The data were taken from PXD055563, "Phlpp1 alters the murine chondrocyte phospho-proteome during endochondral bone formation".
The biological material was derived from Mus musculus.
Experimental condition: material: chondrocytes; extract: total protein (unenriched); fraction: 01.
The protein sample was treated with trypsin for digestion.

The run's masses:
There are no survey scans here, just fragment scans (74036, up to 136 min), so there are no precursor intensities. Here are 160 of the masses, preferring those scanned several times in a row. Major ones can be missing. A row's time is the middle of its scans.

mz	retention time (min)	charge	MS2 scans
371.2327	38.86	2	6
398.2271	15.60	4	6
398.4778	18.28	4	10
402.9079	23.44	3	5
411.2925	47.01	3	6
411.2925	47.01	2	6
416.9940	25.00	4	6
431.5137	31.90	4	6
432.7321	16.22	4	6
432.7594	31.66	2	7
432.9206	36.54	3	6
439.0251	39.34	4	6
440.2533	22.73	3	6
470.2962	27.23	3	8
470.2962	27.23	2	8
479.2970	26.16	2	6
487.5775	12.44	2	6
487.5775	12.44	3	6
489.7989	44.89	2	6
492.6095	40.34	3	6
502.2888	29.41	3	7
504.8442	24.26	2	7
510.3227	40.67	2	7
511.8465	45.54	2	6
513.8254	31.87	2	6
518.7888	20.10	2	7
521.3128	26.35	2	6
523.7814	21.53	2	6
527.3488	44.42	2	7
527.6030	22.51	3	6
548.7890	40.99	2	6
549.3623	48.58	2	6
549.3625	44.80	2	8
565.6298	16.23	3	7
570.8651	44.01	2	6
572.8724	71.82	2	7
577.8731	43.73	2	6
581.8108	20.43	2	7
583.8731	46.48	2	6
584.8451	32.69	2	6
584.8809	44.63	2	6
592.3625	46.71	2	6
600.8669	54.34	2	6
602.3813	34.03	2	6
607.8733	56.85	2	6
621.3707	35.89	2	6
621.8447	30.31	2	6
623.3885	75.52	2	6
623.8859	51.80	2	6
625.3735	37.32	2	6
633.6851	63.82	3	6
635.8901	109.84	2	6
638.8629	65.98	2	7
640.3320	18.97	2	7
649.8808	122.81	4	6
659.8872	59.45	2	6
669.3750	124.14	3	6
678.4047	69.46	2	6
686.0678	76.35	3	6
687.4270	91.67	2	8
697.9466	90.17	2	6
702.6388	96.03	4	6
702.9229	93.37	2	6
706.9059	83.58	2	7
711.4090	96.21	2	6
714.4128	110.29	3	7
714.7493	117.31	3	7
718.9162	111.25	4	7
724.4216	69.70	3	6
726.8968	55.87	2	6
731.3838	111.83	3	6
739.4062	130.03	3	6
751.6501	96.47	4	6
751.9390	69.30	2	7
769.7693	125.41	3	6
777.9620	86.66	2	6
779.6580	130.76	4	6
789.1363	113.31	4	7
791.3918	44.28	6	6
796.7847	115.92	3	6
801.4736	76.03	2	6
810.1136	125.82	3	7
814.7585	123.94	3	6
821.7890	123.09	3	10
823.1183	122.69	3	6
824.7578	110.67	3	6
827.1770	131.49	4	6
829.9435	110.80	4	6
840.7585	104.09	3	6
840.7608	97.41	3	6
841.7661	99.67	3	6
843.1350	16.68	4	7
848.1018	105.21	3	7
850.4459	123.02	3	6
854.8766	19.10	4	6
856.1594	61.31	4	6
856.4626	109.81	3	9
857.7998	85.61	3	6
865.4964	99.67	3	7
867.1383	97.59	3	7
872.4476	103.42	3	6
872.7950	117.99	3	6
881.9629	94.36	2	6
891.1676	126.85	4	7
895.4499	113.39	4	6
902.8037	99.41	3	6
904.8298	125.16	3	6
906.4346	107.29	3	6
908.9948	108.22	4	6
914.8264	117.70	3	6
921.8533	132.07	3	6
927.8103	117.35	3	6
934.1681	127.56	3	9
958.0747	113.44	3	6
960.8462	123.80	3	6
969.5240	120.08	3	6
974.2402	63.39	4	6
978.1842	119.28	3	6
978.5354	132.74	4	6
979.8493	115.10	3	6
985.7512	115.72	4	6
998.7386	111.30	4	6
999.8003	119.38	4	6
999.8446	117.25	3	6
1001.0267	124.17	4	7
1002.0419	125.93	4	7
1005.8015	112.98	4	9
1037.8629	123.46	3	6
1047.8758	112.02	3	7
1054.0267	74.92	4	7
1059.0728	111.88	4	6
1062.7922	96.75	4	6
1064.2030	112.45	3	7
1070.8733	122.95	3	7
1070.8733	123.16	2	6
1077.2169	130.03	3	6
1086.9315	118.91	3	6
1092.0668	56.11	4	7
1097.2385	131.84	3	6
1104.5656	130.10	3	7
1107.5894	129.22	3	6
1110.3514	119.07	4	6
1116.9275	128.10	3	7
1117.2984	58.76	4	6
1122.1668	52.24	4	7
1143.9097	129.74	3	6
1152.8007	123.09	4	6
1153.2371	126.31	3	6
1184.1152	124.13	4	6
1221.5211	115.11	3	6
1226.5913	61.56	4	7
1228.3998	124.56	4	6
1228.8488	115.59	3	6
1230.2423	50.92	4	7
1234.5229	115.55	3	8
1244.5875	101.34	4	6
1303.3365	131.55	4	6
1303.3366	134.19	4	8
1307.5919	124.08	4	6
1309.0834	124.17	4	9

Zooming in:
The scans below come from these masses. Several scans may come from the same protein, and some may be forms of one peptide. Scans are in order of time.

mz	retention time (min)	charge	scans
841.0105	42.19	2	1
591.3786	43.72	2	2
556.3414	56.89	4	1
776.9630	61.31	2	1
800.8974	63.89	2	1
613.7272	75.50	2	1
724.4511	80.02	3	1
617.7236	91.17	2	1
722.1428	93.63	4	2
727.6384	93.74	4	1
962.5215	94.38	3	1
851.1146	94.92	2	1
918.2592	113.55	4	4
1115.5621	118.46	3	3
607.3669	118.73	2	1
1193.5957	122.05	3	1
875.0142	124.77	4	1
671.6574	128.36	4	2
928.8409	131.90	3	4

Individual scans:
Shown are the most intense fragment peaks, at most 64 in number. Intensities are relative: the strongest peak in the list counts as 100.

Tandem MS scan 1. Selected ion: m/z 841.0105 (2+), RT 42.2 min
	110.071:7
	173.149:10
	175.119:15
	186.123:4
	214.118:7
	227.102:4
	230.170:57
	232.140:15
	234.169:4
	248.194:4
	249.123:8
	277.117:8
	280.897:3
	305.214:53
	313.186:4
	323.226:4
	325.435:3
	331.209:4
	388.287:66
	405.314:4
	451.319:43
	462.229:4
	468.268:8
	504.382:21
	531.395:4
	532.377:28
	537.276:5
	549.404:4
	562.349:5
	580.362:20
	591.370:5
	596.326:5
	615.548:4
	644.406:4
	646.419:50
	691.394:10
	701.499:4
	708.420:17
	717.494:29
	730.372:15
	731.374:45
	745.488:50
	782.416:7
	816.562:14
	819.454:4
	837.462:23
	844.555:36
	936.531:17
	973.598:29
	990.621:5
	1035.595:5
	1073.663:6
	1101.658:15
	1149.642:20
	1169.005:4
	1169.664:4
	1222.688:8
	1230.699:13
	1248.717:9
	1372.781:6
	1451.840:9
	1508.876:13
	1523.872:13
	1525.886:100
Possible peptides: {"K(tmtpro)VNVVEQEK(tmtpro)": 0.95}
Protein: Alpha-enolase (Eno1, P17182)
Fragment matches:
451.319: y(1)
580.362: y(2)
708.420: y(3)
837.462: y(4)
936.531: y(5)
1035.595: y(6)
1149.642: y(7)
1248.717: y(8)
532.377: b(2)
646.419: b(3)
745.488: b(4)
844.555: b(5)
973.598: b(6)
1101.658: b(7)
1230.699: b(8)
562.349: y(2)-H2O
691.394: y(3)-NH3
819.454: y(4)-H2O
405.314: a(1)
504.382: a(2)
717.494: a(4)
816.562: a(5)
1073.663: a(7)
186.123: VN-CO internal
214.118: VN internal
313.186: VNV internal
305.214: whole tag

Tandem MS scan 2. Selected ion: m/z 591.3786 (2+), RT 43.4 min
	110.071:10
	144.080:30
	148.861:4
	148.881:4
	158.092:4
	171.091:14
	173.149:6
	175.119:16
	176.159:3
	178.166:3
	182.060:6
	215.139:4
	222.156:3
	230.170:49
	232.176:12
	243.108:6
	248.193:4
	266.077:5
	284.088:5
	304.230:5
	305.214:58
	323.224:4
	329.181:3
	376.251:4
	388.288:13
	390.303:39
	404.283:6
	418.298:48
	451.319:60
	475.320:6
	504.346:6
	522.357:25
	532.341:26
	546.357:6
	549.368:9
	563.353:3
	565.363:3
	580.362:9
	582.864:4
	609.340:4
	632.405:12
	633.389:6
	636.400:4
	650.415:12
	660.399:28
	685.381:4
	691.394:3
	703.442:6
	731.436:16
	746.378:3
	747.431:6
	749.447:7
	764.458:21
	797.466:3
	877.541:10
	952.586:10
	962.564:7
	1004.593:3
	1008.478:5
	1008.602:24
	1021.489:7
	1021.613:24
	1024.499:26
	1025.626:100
Possible peptides: {"(tmtpro)-LGAGGAK(tmtpro)": 0.95}
Protein: Isoform 3 of Intraflagellar transport protein 43 homolog (Ift43, Q9DA69-3)
Fragment matches:
451.319: y(1)
522.357: y(2)
636.400: y(4)
764.458: y(6)
418.298: b(1)
475.320: b(2)
546.357: b(3)
660.399: b(5)
731.436: b(6)
504.346: y(2)-H2O
747.431: y(6)-NH3
390.303: a(1)
632.405: a(5)
703.442: a(6)
582.864: p-NH3²⁺
243.108: GAGG internal
305.214: whole tag

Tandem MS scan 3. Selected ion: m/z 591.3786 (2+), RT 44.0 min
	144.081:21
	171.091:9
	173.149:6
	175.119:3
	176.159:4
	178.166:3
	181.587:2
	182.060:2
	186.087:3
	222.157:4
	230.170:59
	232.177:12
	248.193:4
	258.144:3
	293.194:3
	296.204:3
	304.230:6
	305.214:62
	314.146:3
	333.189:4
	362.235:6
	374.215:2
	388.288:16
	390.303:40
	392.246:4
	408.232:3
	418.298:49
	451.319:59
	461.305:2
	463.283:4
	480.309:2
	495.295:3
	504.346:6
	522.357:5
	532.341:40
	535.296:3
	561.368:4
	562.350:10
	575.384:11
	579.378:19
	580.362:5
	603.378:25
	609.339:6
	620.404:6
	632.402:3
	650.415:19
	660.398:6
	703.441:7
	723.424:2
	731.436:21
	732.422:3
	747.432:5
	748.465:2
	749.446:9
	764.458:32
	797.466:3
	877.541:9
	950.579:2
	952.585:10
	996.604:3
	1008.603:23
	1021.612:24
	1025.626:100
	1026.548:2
Possible peptides: {"(tmtpro)-LGGAGAK(tmtpro)": 0.70, "something unlisted": 0.30}
Fragment matches:
451.319: y(1)
522.357: y(2)
579.378: y(3)
650.415: y(4)
764.458: y(6)
418.298: b(1)
532.341: b(3)
603.378: b(4)
660.398: b(5)
731.436: b(6)
561.368: y(3)-H2O
562.350: y(3)-NH3
632.402: y(4)-H2O
747.432: y(6)-NH3
374.215: y(6)-NH3²⁺
390.303: a(1)
504.346: a(3)
575.384: a(4)
703.441: a(6)
186.087: GGA internal
305.214: whole tag

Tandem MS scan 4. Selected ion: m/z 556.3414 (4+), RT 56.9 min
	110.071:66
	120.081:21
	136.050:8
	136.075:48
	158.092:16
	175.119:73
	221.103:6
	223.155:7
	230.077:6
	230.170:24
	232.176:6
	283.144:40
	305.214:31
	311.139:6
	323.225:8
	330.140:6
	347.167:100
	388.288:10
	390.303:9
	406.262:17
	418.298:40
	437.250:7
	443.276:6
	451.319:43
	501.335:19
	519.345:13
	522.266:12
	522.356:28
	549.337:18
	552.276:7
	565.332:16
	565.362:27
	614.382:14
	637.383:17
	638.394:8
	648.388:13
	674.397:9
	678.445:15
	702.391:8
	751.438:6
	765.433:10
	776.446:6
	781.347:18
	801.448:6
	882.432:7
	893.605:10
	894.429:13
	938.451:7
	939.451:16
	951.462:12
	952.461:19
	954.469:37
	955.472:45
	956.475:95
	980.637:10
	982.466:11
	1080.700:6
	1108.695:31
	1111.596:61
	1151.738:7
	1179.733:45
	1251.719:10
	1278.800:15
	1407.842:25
Possible peptides: {"(tmtpro)-K(tmtpro)GVSQAVEHINK(tmtpro)": 0.99}
Protein: Alpha-enolase (Eno1, P17182)
Fragment matches:
451.319: y(1)
565.362: y(2)
678.445: y(3)
893.605: b(3)
980.637: b(4)
1108.695: b(5)
1179.733: b(6)
1278.800: b(7)
1407.842: b(8)
1080.700: a(5)
1151.738: a(6)
110.071: imm(H)
305.214: whole tag

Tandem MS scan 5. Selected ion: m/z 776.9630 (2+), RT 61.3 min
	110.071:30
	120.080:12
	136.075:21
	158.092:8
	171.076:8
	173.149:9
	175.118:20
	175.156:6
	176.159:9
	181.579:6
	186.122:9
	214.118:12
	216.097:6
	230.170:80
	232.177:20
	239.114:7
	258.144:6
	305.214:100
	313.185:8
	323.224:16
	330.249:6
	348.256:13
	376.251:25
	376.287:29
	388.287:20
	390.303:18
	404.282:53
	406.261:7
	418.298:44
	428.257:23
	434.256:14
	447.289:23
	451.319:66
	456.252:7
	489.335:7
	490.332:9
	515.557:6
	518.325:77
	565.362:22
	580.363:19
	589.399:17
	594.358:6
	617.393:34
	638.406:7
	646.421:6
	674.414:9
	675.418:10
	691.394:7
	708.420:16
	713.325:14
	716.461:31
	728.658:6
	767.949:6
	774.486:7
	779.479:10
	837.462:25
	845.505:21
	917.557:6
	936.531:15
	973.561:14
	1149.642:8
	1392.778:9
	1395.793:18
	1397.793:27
Compared with scan 1, this peptide measures about 128.10 Da lighter. Recurring here: that scan's y(1), y(2), y(3), y(4), y(5) and y(7). Moved by the same mass: scan 1's b(2) to 404.282 (b(1) here), b(3) to 518.325 (b(2) here), b(4) to 617.393 (b(3) here), b(5) to 716.461 (b(4) here), b(6) to 845.505 (b(5) here).
Possible peptides: {"(tmtpro)-VNVVEQEK(tmtpro)": 0.99}
Protein: Alpha-enolase (Eno1, P17182)
Fragment matches:
451.319: y(1)
580.363: y(2)
708.420: y(3)
837.462: y(4)
936.531: y(5)
1149.642: y(7)
404.282: b(1)
518.325: b(2)
617.393: b(3)
716.461: b(4)
845.505: b(5)
973.561: b(6)
691.394: y(3)-NH3
376.287: a(1)
490.332: a(2)
589.399: a(3)
767.949: p-H2O²⁺
313.185: NVV internal
305.214: whole tag

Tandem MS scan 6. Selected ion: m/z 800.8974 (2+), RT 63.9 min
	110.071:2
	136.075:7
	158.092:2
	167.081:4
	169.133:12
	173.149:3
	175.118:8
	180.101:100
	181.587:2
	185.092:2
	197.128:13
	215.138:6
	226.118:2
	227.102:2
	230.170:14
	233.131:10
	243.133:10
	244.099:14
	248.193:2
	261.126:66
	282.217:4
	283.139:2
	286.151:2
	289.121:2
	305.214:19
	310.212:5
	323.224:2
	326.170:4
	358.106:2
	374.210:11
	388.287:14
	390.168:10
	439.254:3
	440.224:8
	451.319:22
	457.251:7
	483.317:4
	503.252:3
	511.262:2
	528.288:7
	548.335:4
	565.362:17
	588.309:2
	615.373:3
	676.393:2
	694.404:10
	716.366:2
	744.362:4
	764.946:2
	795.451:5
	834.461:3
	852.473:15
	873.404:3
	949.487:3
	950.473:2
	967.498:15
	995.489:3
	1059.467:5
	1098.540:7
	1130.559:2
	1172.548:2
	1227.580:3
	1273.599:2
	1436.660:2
Possible peptides: {"LM(ox)IEMDGTENK(tmtpro)": 0.99}
Protein: Alpha-enolase (Eno1, P17182)
Fragment matches:
451.319: y(1)
565.362: y(2)
694.404: y(3)
795.451: y(4)
852.473: y(5)
967.498: y(6)
1098.540: y(7)
1227.580: y(8)
261.126: b(2)
374.210: b(3)
503.252: b(4)
548.335: y(2)-NH3
676.393: y(3)-H2O
834.461: y(5)-H2O
949.487: y(6)-H2O
950.473: y(6)-NH3
197.128: b(2)-CH4SO
310.212: b(3)-CH4SO
439.254: b(4)-CH4SO
233.131: a(2)
390.168: M(ox)IE internal
305.214: whole tag

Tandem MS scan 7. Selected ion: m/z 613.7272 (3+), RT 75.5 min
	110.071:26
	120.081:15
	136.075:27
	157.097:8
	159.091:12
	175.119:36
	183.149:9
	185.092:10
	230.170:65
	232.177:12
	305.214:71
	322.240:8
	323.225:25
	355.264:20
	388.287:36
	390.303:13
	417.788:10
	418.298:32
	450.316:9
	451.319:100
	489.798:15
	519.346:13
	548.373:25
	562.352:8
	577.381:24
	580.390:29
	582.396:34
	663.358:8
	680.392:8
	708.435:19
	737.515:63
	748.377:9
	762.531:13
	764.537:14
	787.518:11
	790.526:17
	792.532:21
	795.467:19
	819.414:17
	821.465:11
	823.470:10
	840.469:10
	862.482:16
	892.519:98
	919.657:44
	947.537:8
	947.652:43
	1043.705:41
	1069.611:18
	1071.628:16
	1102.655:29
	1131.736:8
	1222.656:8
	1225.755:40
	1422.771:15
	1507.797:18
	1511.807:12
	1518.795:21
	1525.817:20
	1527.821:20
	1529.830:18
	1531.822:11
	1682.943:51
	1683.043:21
Possible peptides: {"(tmtpro)-K(tmtpro)PIPSWAK(tmtpro)": 0.99}
Protein: Inner centromere protein (Incenp, Q9WU62)
Fragment matches:
451.319: y(1)
708.435: y(3)
795.467: y(4)
892.519: y(5)
1102.655: y(7)
737.515: b(1)
417.788: b(2)²⁺
947.652: b(3)
1131.736: b(5)
919.657: a(3)
159.091: imm(W)
305.214: whole tag

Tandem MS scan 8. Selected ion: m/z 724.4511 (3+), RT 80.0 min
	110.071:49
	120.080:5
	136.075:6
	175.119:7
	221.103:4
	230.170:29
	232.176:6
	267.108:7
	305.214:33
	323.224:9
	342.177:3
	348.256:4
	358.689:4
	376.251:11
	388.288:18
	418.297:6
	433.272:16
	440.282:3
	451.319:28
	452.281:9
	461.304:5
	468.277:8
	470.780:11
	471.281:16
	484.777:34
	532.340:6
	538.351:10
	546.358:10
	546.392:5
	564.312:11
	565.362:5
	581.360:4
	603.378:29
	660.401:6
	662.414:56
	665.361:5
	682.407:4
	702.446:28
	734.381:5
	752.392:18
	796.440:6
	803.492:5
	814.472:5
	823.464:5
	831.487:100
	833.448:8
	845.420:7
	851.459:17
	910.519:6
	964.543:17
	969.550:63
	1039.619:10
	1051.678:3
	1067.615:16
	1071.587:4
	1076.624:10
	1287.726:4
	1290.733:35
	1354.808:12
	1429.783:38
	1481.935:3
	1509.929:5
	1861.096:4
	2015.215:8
Possible peptides: {"(tmtpro)-AGMTSVILK(tmtpro)PNK(tmtpro)": 0.99}
Protein: Long-chain fatty acid transport protein 6 (Slc27a6, E9Q9W4)
Fragment matches:
451.319: y(1)
565.362: y(2)
662.414: y(3)
376.251: b(1)
433.272: b(2)
564.312: b(3)
665.361: b(4)
752.392: b(5)
851.459: b(6)
964.543: b(7)
1509.929: b(9)
734.381: b(5)-H2O
833.448: b(6)-H2O
348.256: a(1)
823.464: a(6)
1481.935: a(9)
305.214: whole tag

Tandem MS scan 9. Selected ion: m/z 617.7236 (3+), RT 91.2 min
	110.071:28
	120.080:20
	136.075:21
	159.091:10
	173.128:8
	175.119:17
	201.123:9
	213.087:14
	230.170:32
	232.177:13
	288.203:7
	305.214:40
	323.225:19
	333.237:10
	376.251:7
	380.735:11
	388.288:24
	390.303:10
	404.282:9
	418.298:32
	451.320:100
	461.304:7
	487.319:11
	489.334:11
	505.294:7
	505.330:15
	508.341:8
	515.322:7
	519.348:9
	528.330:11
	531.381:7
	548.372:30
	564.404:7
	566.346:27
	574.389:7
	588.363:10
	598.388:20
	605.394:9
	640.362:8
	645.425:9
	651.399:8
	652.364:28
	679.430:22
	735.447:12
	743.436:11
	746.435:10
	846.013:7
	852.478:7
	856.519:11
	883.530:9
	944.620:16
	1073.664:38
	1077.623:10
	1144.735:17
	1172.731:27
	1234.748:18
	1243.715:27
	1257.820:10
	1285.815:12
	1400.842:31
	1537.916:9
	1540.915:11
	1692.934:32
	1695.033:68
Possible peptides: {"(tmtpro)-LRGELVTVLDK(tmtpro)": 0.99}
Protein: Long-chain fatty acid transport protein 6 (Slc27a6, E9Q9W4)
Fragment matches:
451.320: y(1)
566.346: y(2)
679.430: y(3)
418.298: b(1)
380.735: b(4)²⁺
1073.664: b(7)
1172.731: b(8)
1285.815: b(9)
1400.842: b(10)
743.436: b(4)-NH3
856.519: b(5)-NH3
528.330: b(7)-H2O²⁺
390.303: a(1)
1144.735: a(8)
1257.820: a(9)
305.214: whole tag

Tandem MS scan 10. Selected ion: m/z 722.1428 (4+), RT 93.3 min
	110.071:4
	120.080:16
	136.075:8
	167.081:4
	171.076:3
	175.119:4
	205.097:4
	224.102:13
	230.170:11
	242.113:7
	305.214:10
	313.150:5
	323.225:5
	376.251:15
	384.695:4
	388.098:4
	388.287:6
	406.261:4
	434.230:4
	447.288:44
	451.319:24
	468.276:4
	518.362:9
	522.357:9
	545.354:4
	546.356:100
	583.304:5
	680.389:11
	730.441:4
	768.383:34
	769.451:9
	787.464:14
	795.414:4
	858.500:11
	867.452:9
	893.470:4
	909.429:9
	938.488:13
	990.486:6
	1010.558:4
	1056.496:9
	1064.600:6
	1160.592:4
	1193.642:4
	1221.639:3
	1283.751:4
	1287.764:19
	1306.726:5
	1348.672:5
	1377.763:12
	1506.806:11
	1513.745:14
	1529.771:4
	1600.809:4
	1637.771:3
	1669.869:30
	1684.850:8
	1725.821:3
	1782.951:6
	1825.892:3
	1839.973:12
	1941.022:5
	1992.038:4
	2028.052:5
Possible peptides: {"(tmtpro)-AAVPSGASTGIYEALELRDNDK(tmtpro)": 0.99}
Protein: Alpha-enolase (Eno1, P17182)
Fragment matches:
451.319: y(1)
680.389: y(3)
795.414: y(4)
1064.600: y(6)
1193.642: y(7)
1306.726: y(8)
1377.763: y(9)
1506.806: y(10)
1669.869: y(11)
1782.951: y(12)
1839.973: y(13)
1941.022: y(14)
2028.052: y(15)
376.251: b(1)
447.288: b(2)
546.356: b(3)
730.441: b(5)
787.464: b(6)
858.500: b(7)
769.451: b(6)-H2O
518.362: a(3)
224.102: PSG-H2O internal
242.113: PSG internal
313.150: PSGA internal
136.075: imm(Y)
305.214: whole tag

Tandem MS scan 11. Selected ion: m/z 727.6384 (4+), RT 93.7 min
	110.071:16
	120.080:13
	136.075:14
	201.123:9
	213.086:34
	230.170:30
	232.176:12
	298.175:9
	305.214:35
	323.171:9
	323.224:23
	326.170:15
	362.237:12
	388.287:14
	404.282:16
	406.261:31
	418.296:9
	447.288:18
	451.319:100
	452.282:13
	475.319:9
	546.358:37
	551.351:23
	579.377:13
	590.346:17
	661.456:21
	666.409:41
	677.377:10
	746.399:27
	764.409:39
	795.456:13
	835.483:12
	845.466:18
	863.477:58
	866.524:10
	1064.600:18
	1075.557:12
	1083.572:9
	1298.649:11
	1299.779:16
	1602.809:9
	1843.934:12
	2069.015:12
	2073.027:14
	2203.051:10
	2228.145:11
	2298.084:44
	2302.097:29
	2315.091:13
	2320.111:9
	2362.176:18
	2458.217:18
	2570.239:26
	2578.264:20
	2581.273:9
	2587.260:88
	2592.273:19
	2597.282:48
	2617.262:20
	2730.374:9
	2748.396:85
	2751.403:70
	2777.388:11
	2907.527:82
Possible peptides: {"(tmtpro)-AAVPSGASTGIYEALELRDNDK(tmtpro) with a sodium ion in place of a proton (+21.982 Da); the site is not settled": 0.40, "something unlisted": 0.60}
Protein: Alpha-enolase (Eno1, P17182), if the peptide is right
Fragment matches:
451.319: y(1)
1064.600: y(6)
2362.176: y(19)
447.288: b(2)
546.358: b(3)
1843.934: b(16)
2228.145: b(19)
2907.527: p
136.075: imm(Y)
305.214: whole tag

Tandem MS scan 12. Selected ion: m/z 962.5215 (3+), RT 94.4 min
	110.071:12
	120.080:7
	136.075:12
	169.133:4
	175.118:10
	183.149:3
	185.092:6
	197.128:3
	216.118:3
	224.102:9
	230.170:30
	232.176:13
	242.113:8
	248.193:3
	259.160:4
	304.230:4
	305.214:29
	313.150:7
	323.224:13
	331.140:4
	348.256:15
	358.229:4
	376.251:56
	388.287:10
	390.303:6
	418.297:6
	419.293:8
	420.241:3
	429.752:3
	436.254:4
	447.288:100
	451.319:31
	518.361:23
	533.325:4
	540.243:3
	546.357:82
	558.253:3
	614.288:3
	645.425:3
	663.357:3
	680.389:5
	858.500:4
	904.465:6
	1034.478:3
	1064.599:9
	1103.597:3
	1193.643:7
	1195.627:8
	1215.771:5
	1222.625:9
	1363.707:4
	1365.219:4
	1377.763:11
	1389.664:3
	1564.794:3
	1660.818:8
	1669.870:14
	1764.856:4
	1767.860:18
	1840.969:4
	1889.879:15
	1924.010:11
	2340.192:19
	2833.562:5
The same neutral mass as scan 10, in a different charge state. Recurring here: that scan's b(3), b(7), y(1), y(3), y(6), y(7), y(9) and y(11).
Possible peptides: {"(tmtpro)-AAVPSGASTGIYEALELRDNDK(tmtpro)": 0.99}
Protein: Alpha-enolase (Eno1, P17182)
Fragment matches:
451.319: y(1)
680.389: y(3)
1064.599: y(6)
1193.643: y(7)
1377.763: y(9)
1669.870: y(11)
2340.192: y(19)
376.251: b(1)
447.288: b(2)
546.357: b(3)
858.500: b(7)
1103.597: b(10)
663.357: y(3)-NH3
1924.010: y(14)-NH3
348.256: a(1)
419.293: a(2)
518.361: a(3)
169.133: VP-CO internal
185.092: PS internal
197.128: VP internal
224.102: PSG-H2O internal
242.113: PSG internal
313.150: PSGA internal
136.075: imm(Y)
305.214: whole tag

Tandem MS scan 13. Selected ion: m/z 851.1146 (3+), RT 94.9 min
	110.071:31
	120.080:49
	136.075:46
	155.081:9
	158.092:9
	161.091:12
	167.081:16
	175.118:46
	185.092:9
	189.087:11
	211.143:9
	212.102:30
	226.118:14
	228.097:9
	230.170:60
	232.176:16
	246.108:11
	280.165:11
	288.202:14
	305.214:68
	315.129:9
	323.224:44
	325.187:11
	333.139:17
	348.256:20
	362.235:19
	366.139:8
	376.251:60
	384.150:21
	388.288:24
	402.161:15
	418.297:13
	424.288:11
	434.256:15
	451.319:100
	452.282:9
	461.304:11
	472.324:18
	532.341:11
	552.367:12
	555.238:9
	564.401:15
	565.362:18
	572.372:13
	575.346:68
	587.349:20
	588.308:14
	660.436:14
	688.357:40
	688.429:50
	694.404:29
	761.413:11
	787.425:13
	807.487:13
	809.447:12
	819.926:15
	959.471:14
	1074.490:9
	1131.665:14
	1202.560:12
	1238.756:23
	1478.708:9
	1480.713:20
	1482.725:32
Possible peptides: {"(tmtpro)-DAT(-h2o)NVGDEGGFAPNILENK(tmtpro)": 0.55, "(tmtpro)-D(-h2o)ATNVGDEGGFAPNILENK(tmtpro)": 0.35}
The site of the modification is ambiguous.
Protein: Alpha-enolase (Eno1, P17182)
Fragment matches (top candidate):
451.319: y(1)
565.362: y(2)
694.404: y(3)
807.487: y(4)
1131.665: y(7)
688.357: b(4)
787.425: b(5)
959.471: b(7)
1202.560: b(10)
325.187: PNI internal
120.080: imm(F)
305.214: whole tag

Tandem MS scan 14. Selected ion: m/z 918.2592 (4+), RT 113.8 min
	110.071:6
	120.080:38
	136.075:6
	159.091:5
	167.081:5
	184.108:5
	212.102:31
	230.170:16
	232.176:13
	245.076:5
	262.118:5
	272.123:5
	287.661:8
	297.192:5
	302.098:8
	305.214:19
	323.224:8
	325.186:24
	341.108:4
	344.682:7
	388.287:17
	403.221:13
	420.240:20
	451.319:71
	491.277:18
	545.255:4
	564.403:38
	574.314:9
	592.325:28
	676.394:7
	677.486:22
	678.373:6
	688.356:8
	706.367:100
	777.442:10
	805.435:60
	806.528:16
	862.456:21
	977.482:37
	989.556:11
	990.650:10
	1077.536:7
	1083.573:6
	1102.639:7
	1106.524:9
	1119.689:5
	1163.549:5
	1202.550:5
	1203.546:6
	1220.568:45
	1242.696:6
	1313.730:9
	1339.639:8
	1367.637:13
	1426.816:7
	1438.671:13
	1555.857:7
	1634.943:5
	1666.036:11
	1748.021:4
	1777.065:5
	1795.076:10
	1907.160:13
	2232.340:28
Possible peptides: {"(tmtpro)-DATNVGDEGGFAPNILENK(tmtpro)EALELLK(tmtpro)": 0.99}
Protein: Alpha-enolase (Eno1, P17182)
Fragment matches:
451.319: y(1)
564.403: y(2)
677.486: y(3)
806.528: y(4)
990.650: y(6)
1119.689: y(7)
1666.036: y(9)
1795.076: y(10)
2232.340: y(14)
420.240: b(1)
491.277: b(2)
592.325: b(3)
706.367: b(4)
805.435: b(5)
862.456: b(6)
977.482: b(7)
1106.524: b(8)
1163.549: b(9)
1220.568: b(10)
1367.637: b(11)
1438.671: b(12)
1777.065: y(10)-H2O
574.314: b(3)-H2O
688.356: b(4)-H2O
1202.550: b(10)-H2O
1203.546: b(10)-NH3
678.373: a(4)
777.442: a(5)
1339.639: a(11)
184.108: PN-CO internal
212.102: PN internal
245.076: DE internal
262.118: GGF internal
272.123: VGD internal
302.098: GDE internal
325.186: PNI internal
676.394: ENK(tmtpro) internal
120.080: imm(F)
305.214: whole tag

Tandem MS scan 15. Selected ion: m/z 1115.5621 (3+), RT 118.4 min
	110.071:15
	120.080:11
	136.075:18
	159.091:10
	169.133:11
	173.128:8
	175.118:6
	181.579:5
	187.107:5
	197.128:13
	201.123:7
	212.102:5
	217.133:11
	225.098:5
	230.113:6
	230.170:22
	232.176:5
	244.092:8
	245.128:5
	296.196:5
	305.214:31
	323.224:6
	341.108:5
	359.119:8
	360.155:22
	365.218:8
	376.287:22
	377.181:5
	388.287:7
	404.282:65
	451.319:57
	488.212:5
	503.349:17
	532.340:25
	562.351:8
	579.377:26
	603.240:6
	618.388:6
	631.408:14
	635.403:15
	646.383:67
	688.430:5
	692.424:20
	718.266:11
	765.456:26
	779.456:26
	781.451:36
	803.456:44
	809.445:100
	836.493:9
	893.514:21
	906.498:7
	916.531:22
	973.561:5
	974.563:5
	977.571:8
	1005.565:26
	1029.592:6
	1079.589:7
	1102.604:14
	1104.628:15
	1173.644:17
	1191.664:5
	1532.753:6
Possible peptides: {"(tmtpro)-VQNYPVVSIEDPFDQDDWGAWQK(tmtpro)": 0.99}
Protein: Alpha-enolase (Eno1, P17182)
Fragment matches:
451.319: y(1)
579.377: y(2)
765.456: y(3)
836.493: y(4)
893.514: y(5)
1079.589: y(6)
404.282: b(1)
532.340: b(2)
646.383: b(3)
809.445: b(4)
906.498: b(5)
1005.565: b(6)
1104.628: b(7)
1191.664: b(8)
562.351: y(2)-NH3
376.287: a(1)
618.388: a(3)
781.451: a(4)
977.571: a(6)
169.133: PV-CO internal
173.128: SI-CO internal
187.107: VS internal
197.128: PV internal
201.123: SI internal
217.133: PF-CO internal
244.092: DQ internal
245.128: PF internal
296.196: PVV internal
359.119: DQD internal
360.155: DPF internal
488.212: PFDQ internal
603.240: PFDQD internal
718.266: PFDQDD internal
120.080: imm(F)
136.075: imm(Y)
159.091: imm(W)
305.214: whole tag

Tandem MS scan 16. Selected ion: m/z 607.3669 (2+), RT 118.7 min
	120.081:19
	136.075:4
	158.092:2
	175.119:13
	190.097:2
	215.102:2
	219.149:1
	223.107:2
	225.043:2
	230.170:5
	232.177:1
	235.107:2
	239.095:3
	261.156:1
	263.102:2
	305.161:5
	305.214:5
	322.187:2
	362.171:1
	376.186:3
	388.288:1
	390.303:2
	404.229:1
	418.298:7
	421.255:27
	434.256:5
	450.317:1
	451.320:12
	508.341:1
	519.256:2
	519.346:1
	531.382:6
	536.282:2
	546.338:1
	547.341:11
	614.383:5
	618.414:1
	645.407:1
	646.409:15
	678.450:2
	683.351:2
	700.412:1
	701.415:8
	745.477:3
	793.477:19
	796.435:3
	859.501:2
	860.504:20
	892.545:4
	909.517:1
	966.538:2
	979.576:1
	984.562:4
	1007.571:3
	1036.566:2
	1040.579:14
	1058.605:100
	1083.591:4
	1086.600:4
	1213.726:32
Possible peptides: {"(tmtpro)-LLFDVFR": 0.99}
Protein: Long-chain fatty acid transport protein 6 (Slc27a6, E9Q9W4)
Fragment matches:
175.119: y(1)
322.187: y(2)
421.255: y(3)
536.282: y(4)
683.351: y(5)
796.435: y(6)
418.298: b(1)
531.382: b(2)
678.450: b(3)
793.477: b(4)
892.545: b(5)
158.092: y(1)-NH3
305.161: y(2)-NH3
404.229: y(3)-NH3
519.256: y(4)-NH3
390.303: a(1)
1213.726: p
362.171: FDV internal
376.186: LFD internal
120.081: imm(F)
305.214: whole tag
Further peaks fit a co-eluting peptide: (tmtpro)-ELVVDFLSYK(tmtpro) (3+, m/z 607.69): y(1) 451.320, b(2) 547.341, y(2) 614.383, b(3) 646.409, y(3) 701.415, b(4) 745.477, b(5) 860.504, b(6) 1007.571

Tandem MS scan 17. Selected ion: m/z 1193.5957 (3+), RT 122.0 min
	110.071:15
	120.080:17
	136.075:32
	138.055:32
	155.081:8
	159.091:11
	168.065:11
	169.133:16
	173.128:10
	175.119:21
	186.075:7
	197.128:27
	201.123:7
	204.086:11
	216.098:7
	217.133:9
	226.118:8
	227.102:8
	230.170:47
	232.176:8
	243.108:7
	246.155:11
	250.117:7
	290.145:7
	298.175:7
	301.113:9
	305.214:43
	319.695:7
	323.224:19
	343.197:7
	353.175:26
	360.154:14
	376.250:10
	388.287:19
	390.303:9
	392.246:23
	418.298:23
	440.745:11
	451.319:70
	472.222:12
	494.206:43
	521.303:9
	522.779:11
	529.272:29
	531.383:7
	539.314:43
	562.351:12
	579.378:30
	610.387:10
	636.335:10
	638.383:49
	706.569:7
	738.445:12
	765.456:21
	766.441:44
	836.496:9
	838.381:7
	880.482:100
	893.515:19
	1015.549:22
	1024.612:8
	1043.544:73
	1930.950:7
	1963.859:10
Against scan 15, this peptide measures about 234.10 Da heavier. Recurring here: that scan's y(1), y(2), y(3), y(4) and y(5). Moved by the same mass: that scan's b(1) to 638.383 (b(3) here), b(2) to 766.441 (b(4) here), b(3) to 880.482 (b(5) here), b(4) to 1043.544 (b(6) here).
Possible peptides: {"(tmtpro)-SFVQNYPVVSIEDPFDQDDWGAWQK(tmtpro)": 0.90}
Protein: Alpha-enolase (Eno1, P17182)
Fragment matches:
451.319: y(1)
579.378: y(2)
765.456: y(3)
836.496: y(4)
893.515: y(5)
392.246: b(1)
539.314: b(2)
638.383: b(3)
766.441: b(4)
880.482: b(5)
1043.544: b(6)
562.351: y(2)-NH3
521.303: b(2)-H2O
610.387: a(3)
738.445: a(4)
1015.549: a(6)
169.133: PV-CO internal
173.128: SI-CO internal
197.128: PV internal
201.123: SI internal
243.108: QN internal
360.154: DPF internal
120.080: imm(F)
136.075: imm(Y)
159.091: imm(W)
305.214: whole tag

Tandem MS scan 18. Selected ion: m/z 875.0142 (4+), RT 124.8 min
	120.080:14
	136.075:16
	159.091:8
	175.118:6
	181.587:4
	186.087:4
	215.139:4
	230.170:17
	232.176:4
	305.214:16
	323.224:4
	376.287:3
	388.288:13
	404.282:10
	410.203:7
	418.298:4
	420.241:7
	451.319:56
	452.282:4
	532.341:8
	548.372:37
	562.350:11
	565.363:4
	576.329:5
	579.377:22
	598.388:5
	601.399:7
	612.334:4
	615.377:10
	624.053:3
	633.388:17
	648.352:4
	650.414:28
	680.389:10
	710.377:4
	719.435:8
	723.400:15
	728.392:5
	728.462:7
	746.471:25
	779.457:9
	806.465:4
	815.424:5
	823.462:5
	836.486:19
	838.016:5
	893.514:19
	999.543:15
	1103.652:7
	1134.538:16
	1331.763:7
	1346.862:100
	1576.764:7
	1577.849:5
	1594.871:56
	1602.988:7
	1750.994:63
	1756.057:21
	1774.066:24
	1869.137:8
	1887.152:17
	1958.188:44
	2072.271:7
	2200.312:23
Possible peptides: {"(tmtpro)-VQTLPAK(tmtpro)PSAATLALEYLQGWAQK(tmtpro)": 0.99}
Protein: Cholesin (Chlsn, Q9CXL3)
Fragment matches:
451.319: y(1)
579.377: y(2)
650.414: y(3)
836.486: y(4)
893.514: y(5)
404.282: b(1)
532.341: b(2)
633.388: b(3)
746.471: b(4)
1346.862: b(7)
1774.066: b(12)
1887.152: b(13)
1958.188: b(14)
2200.312: b(16)
562.350: y(2)-NH3
615.377: b(3)-H2O
728.462: b(4)-H2O
1756.057: b(12)-H2O
1869.137: b(13)-H2O
376.287: a(1)
186.087: QG internal
215.139: TL internal
601.399: PAK(tmtpro) internal
136.075: imm(Y)
159.091: imm(W)
305.214: whole tag

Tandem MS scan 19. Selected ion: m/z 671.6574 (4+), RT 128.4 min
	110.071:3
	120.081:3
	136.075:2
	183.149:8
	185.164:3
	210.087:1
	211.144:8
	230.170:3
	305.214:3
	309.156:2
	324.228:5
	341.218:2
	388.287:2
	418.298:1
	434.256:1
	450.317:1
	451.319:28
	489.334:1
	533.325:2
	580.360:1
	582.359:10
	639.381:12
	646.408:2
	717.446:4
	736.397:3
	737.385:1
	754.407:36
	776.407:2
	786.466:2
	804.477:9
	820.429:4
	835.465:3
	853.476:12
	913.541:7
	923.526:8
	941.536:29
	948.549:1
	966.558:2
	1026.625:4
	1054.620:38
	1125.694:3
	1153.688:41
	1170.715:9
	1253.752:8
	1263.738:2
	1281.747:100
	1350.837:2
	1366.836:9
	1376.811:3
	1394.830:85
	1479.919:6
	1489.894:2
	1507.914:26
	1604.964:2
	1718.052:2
Possible peptides: {"(tmtpro)-EVLASHLVQLIPILVN(deam)GMK(tmtpro)": 0.99}
Protein: Transportin-2 (Tnpo2, Q99LG2)
Fragment matches:
451.319: y(1)
582.359: y(2)
639.381: y(3)
754.407: y(4)
853.476: y(5)
966.558: y(6)
434.256: b(1)
533.325: b(2)
646.408: b(3)
717.446: b(4)
804.477: b(5)
941.536: b(6)
1054.620: b(7)
1153.688: b(8)
1281.747: b(9)
1394.830: b(10)
1507.914: b(11)
1604.964: b(12)
1718.052: b(13)
736.397: y(4)-H2O
737.385: y(4)-NH3
786.466: b(5)-H2O
923.526: b(6)-H2O
1263.738: b(9)-H2O
1376.811: b(10)-H2O
1489.894: b(11)-H2O
913.541: a(6)
1026.625: a(7)
1125.694: a(8)
1253.752: a(9)
1366.836: a(10)
1479.919: a(11)
183.149: IP-CO internal
211.144: IP internal
324.228: LIP internal
341.218: LVQ internal
110.071: imm(H)
305.214: whole tag

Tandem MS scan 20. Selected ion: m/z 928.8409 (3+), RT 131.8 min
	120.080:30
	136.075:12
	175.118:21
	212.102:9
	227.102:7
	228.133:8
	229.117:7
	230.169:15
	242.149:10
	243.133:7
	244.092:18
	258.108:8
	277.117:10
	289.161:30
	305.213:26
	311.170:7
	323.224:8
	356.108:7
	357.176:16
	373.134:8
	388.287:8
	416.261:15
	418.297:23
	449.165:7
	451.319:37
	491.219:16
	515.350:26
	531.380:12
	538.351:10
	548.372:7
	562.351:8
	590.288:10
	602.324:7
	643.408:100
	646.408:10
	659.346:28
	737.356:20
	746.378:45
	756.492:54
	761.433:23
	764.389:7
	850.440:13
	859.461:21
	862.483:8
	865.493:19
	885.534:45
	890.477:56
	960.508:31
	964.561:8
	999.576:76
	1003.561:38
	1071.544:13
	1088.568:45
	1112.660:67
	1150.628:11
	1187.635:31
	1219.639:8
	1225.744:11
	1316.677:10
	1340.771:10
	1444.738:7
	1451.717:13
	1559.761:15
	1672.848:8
Possible peptides: {"(tmtpro)-PLQIENIIDQEVQTLSGGELQR": 0.98}
Protein: ATP-binding cassette sub-family E member 1 (Abce1, P61222)
Fragment matches:
175.118: y(1)
416.261: y(3)
602.324: y(5)
659.346: y(6)
746.378: y(7)
859.461: y(8)
960.508: y(9)
1088.568: y(10)
1187.635: y(11)
1316.677: y(12)
1444.738: y(13)
1559.761: y(14)
1672.848: y(15)
1071.544: y(19)²⁺
515.350: b(2)
643.408: b(3)
756.492: b(4)
885.534: b(5)
999.576: b(6)
1112.660: b(7)
1225.744: b(8)
1340.771: b(9)
228.133: NI internal
229.117: ID internal
242.149: LQ internal
243.133: IE internal
244.092: EN internal
258.108: QE internal
357.176: IEN internal
373.134: DQE internal
305.213: whole tag

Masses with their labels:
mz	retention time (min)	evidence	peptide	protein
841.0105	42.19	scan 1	K(tmtpro)VNVVEQEK(tmtpro)	Eno1
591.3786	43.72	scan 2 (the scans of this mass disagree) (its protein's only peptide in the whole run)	(tmtpro)-LGAGGAK(tmtpro)	Ift43 (rests on one peptide)
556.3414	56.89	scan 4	(tmtpro)-K(tmtpro)GVSQAVEHINK(tmtpro)	Eno1
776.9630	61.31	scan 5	(tmtpro)-VNVVEQEK(tmtpro)	Eno1
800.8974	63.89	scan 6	LM(ox)IEMDGTENK(tmtpro)	Eno1
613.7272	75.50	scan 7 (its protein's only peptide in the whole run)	(tmtpro)-K(tmtpro)PIPSWAK(tmtpro)	Incenp (rests on one peptide)
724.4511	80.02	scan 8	(tmtpro)-AGMTSVILK(tmtpro)PNK(tmtpro)	Slc27a6
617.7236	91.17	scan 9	(tmtpro)-LRGELVTVLDK(tmtpro)	Slc27a6
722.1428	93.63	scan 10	(tmtpro)-AAVPSGASTGIYEALELRDNDK(tmtpro)	Eno1
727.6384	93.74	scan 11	(tmtpro)-AAVPSGASTGIYEALELRDNDK(tmtpro) plus a sodium ion in place of a proton (+21.982 Da), site not determined (only a guess)	Eno1, if the peptide is right
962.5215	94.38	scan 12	(tmtpro)-AAVPSGASTGIYEALELRDNDK(tmtpro)	Eno1
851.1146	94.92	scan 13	(tmtpro)-DAT(-h2o)NVGDEGGFAPNILENK(tmtpro) (site uncertain)	Eno1
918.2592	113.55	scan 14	(tmtpro)-DATNVGDEGGFAPNILENK(tmtpro)EALELLK(tmtpro)	Eno1
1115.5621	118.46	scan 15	(tmtpro)-VQNYPVVSIEDPFDQDDWGAWQK(tmtpro)	Eno1
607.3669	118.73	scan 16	(tmtpro)-LLFDVFR	Slc27a6
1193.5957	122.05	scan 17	(tmtpro)-SFVQNYPVVSIEDPFDQDDWGAWQK(tmtpro)	Eno1
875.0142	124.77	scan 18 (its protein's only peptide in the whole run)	(tmtpro)-VQTLPAK(tmtpro)PSAATLALEYLQGWAQK(tmtpro)	Chlsn (rests on one peptide)
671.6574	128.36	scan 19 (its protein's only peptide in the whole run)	(tmtpro)-EVLASHLVQLIPILVN(deam)GMK(tmtpro)	Tnpo2 (rests on one peptide)
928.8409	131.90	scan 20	(tmtpro)-PLQIENIIDQEVQTLSGGELQR	Abce1

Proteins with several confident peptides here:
- Scans 1, 4, 5, 6, 10, 12, 13, 14, 15 and 17: 9 peptides of Alpha-enolase (Eno1, P17182). These scans cover residues 33-54, 60-71, 81-89, 93-103, 203-228 and 282-306 of its 434 residues. Scan 11 may belong here too.
- Scans 8, 9 and 16: 3 peptides of Long-chain fatty acid transport protein 6 (Slc27a6, E9Q9W4). These scans cover residues 49-59, 448-454 and 523-534 of its 619 residues.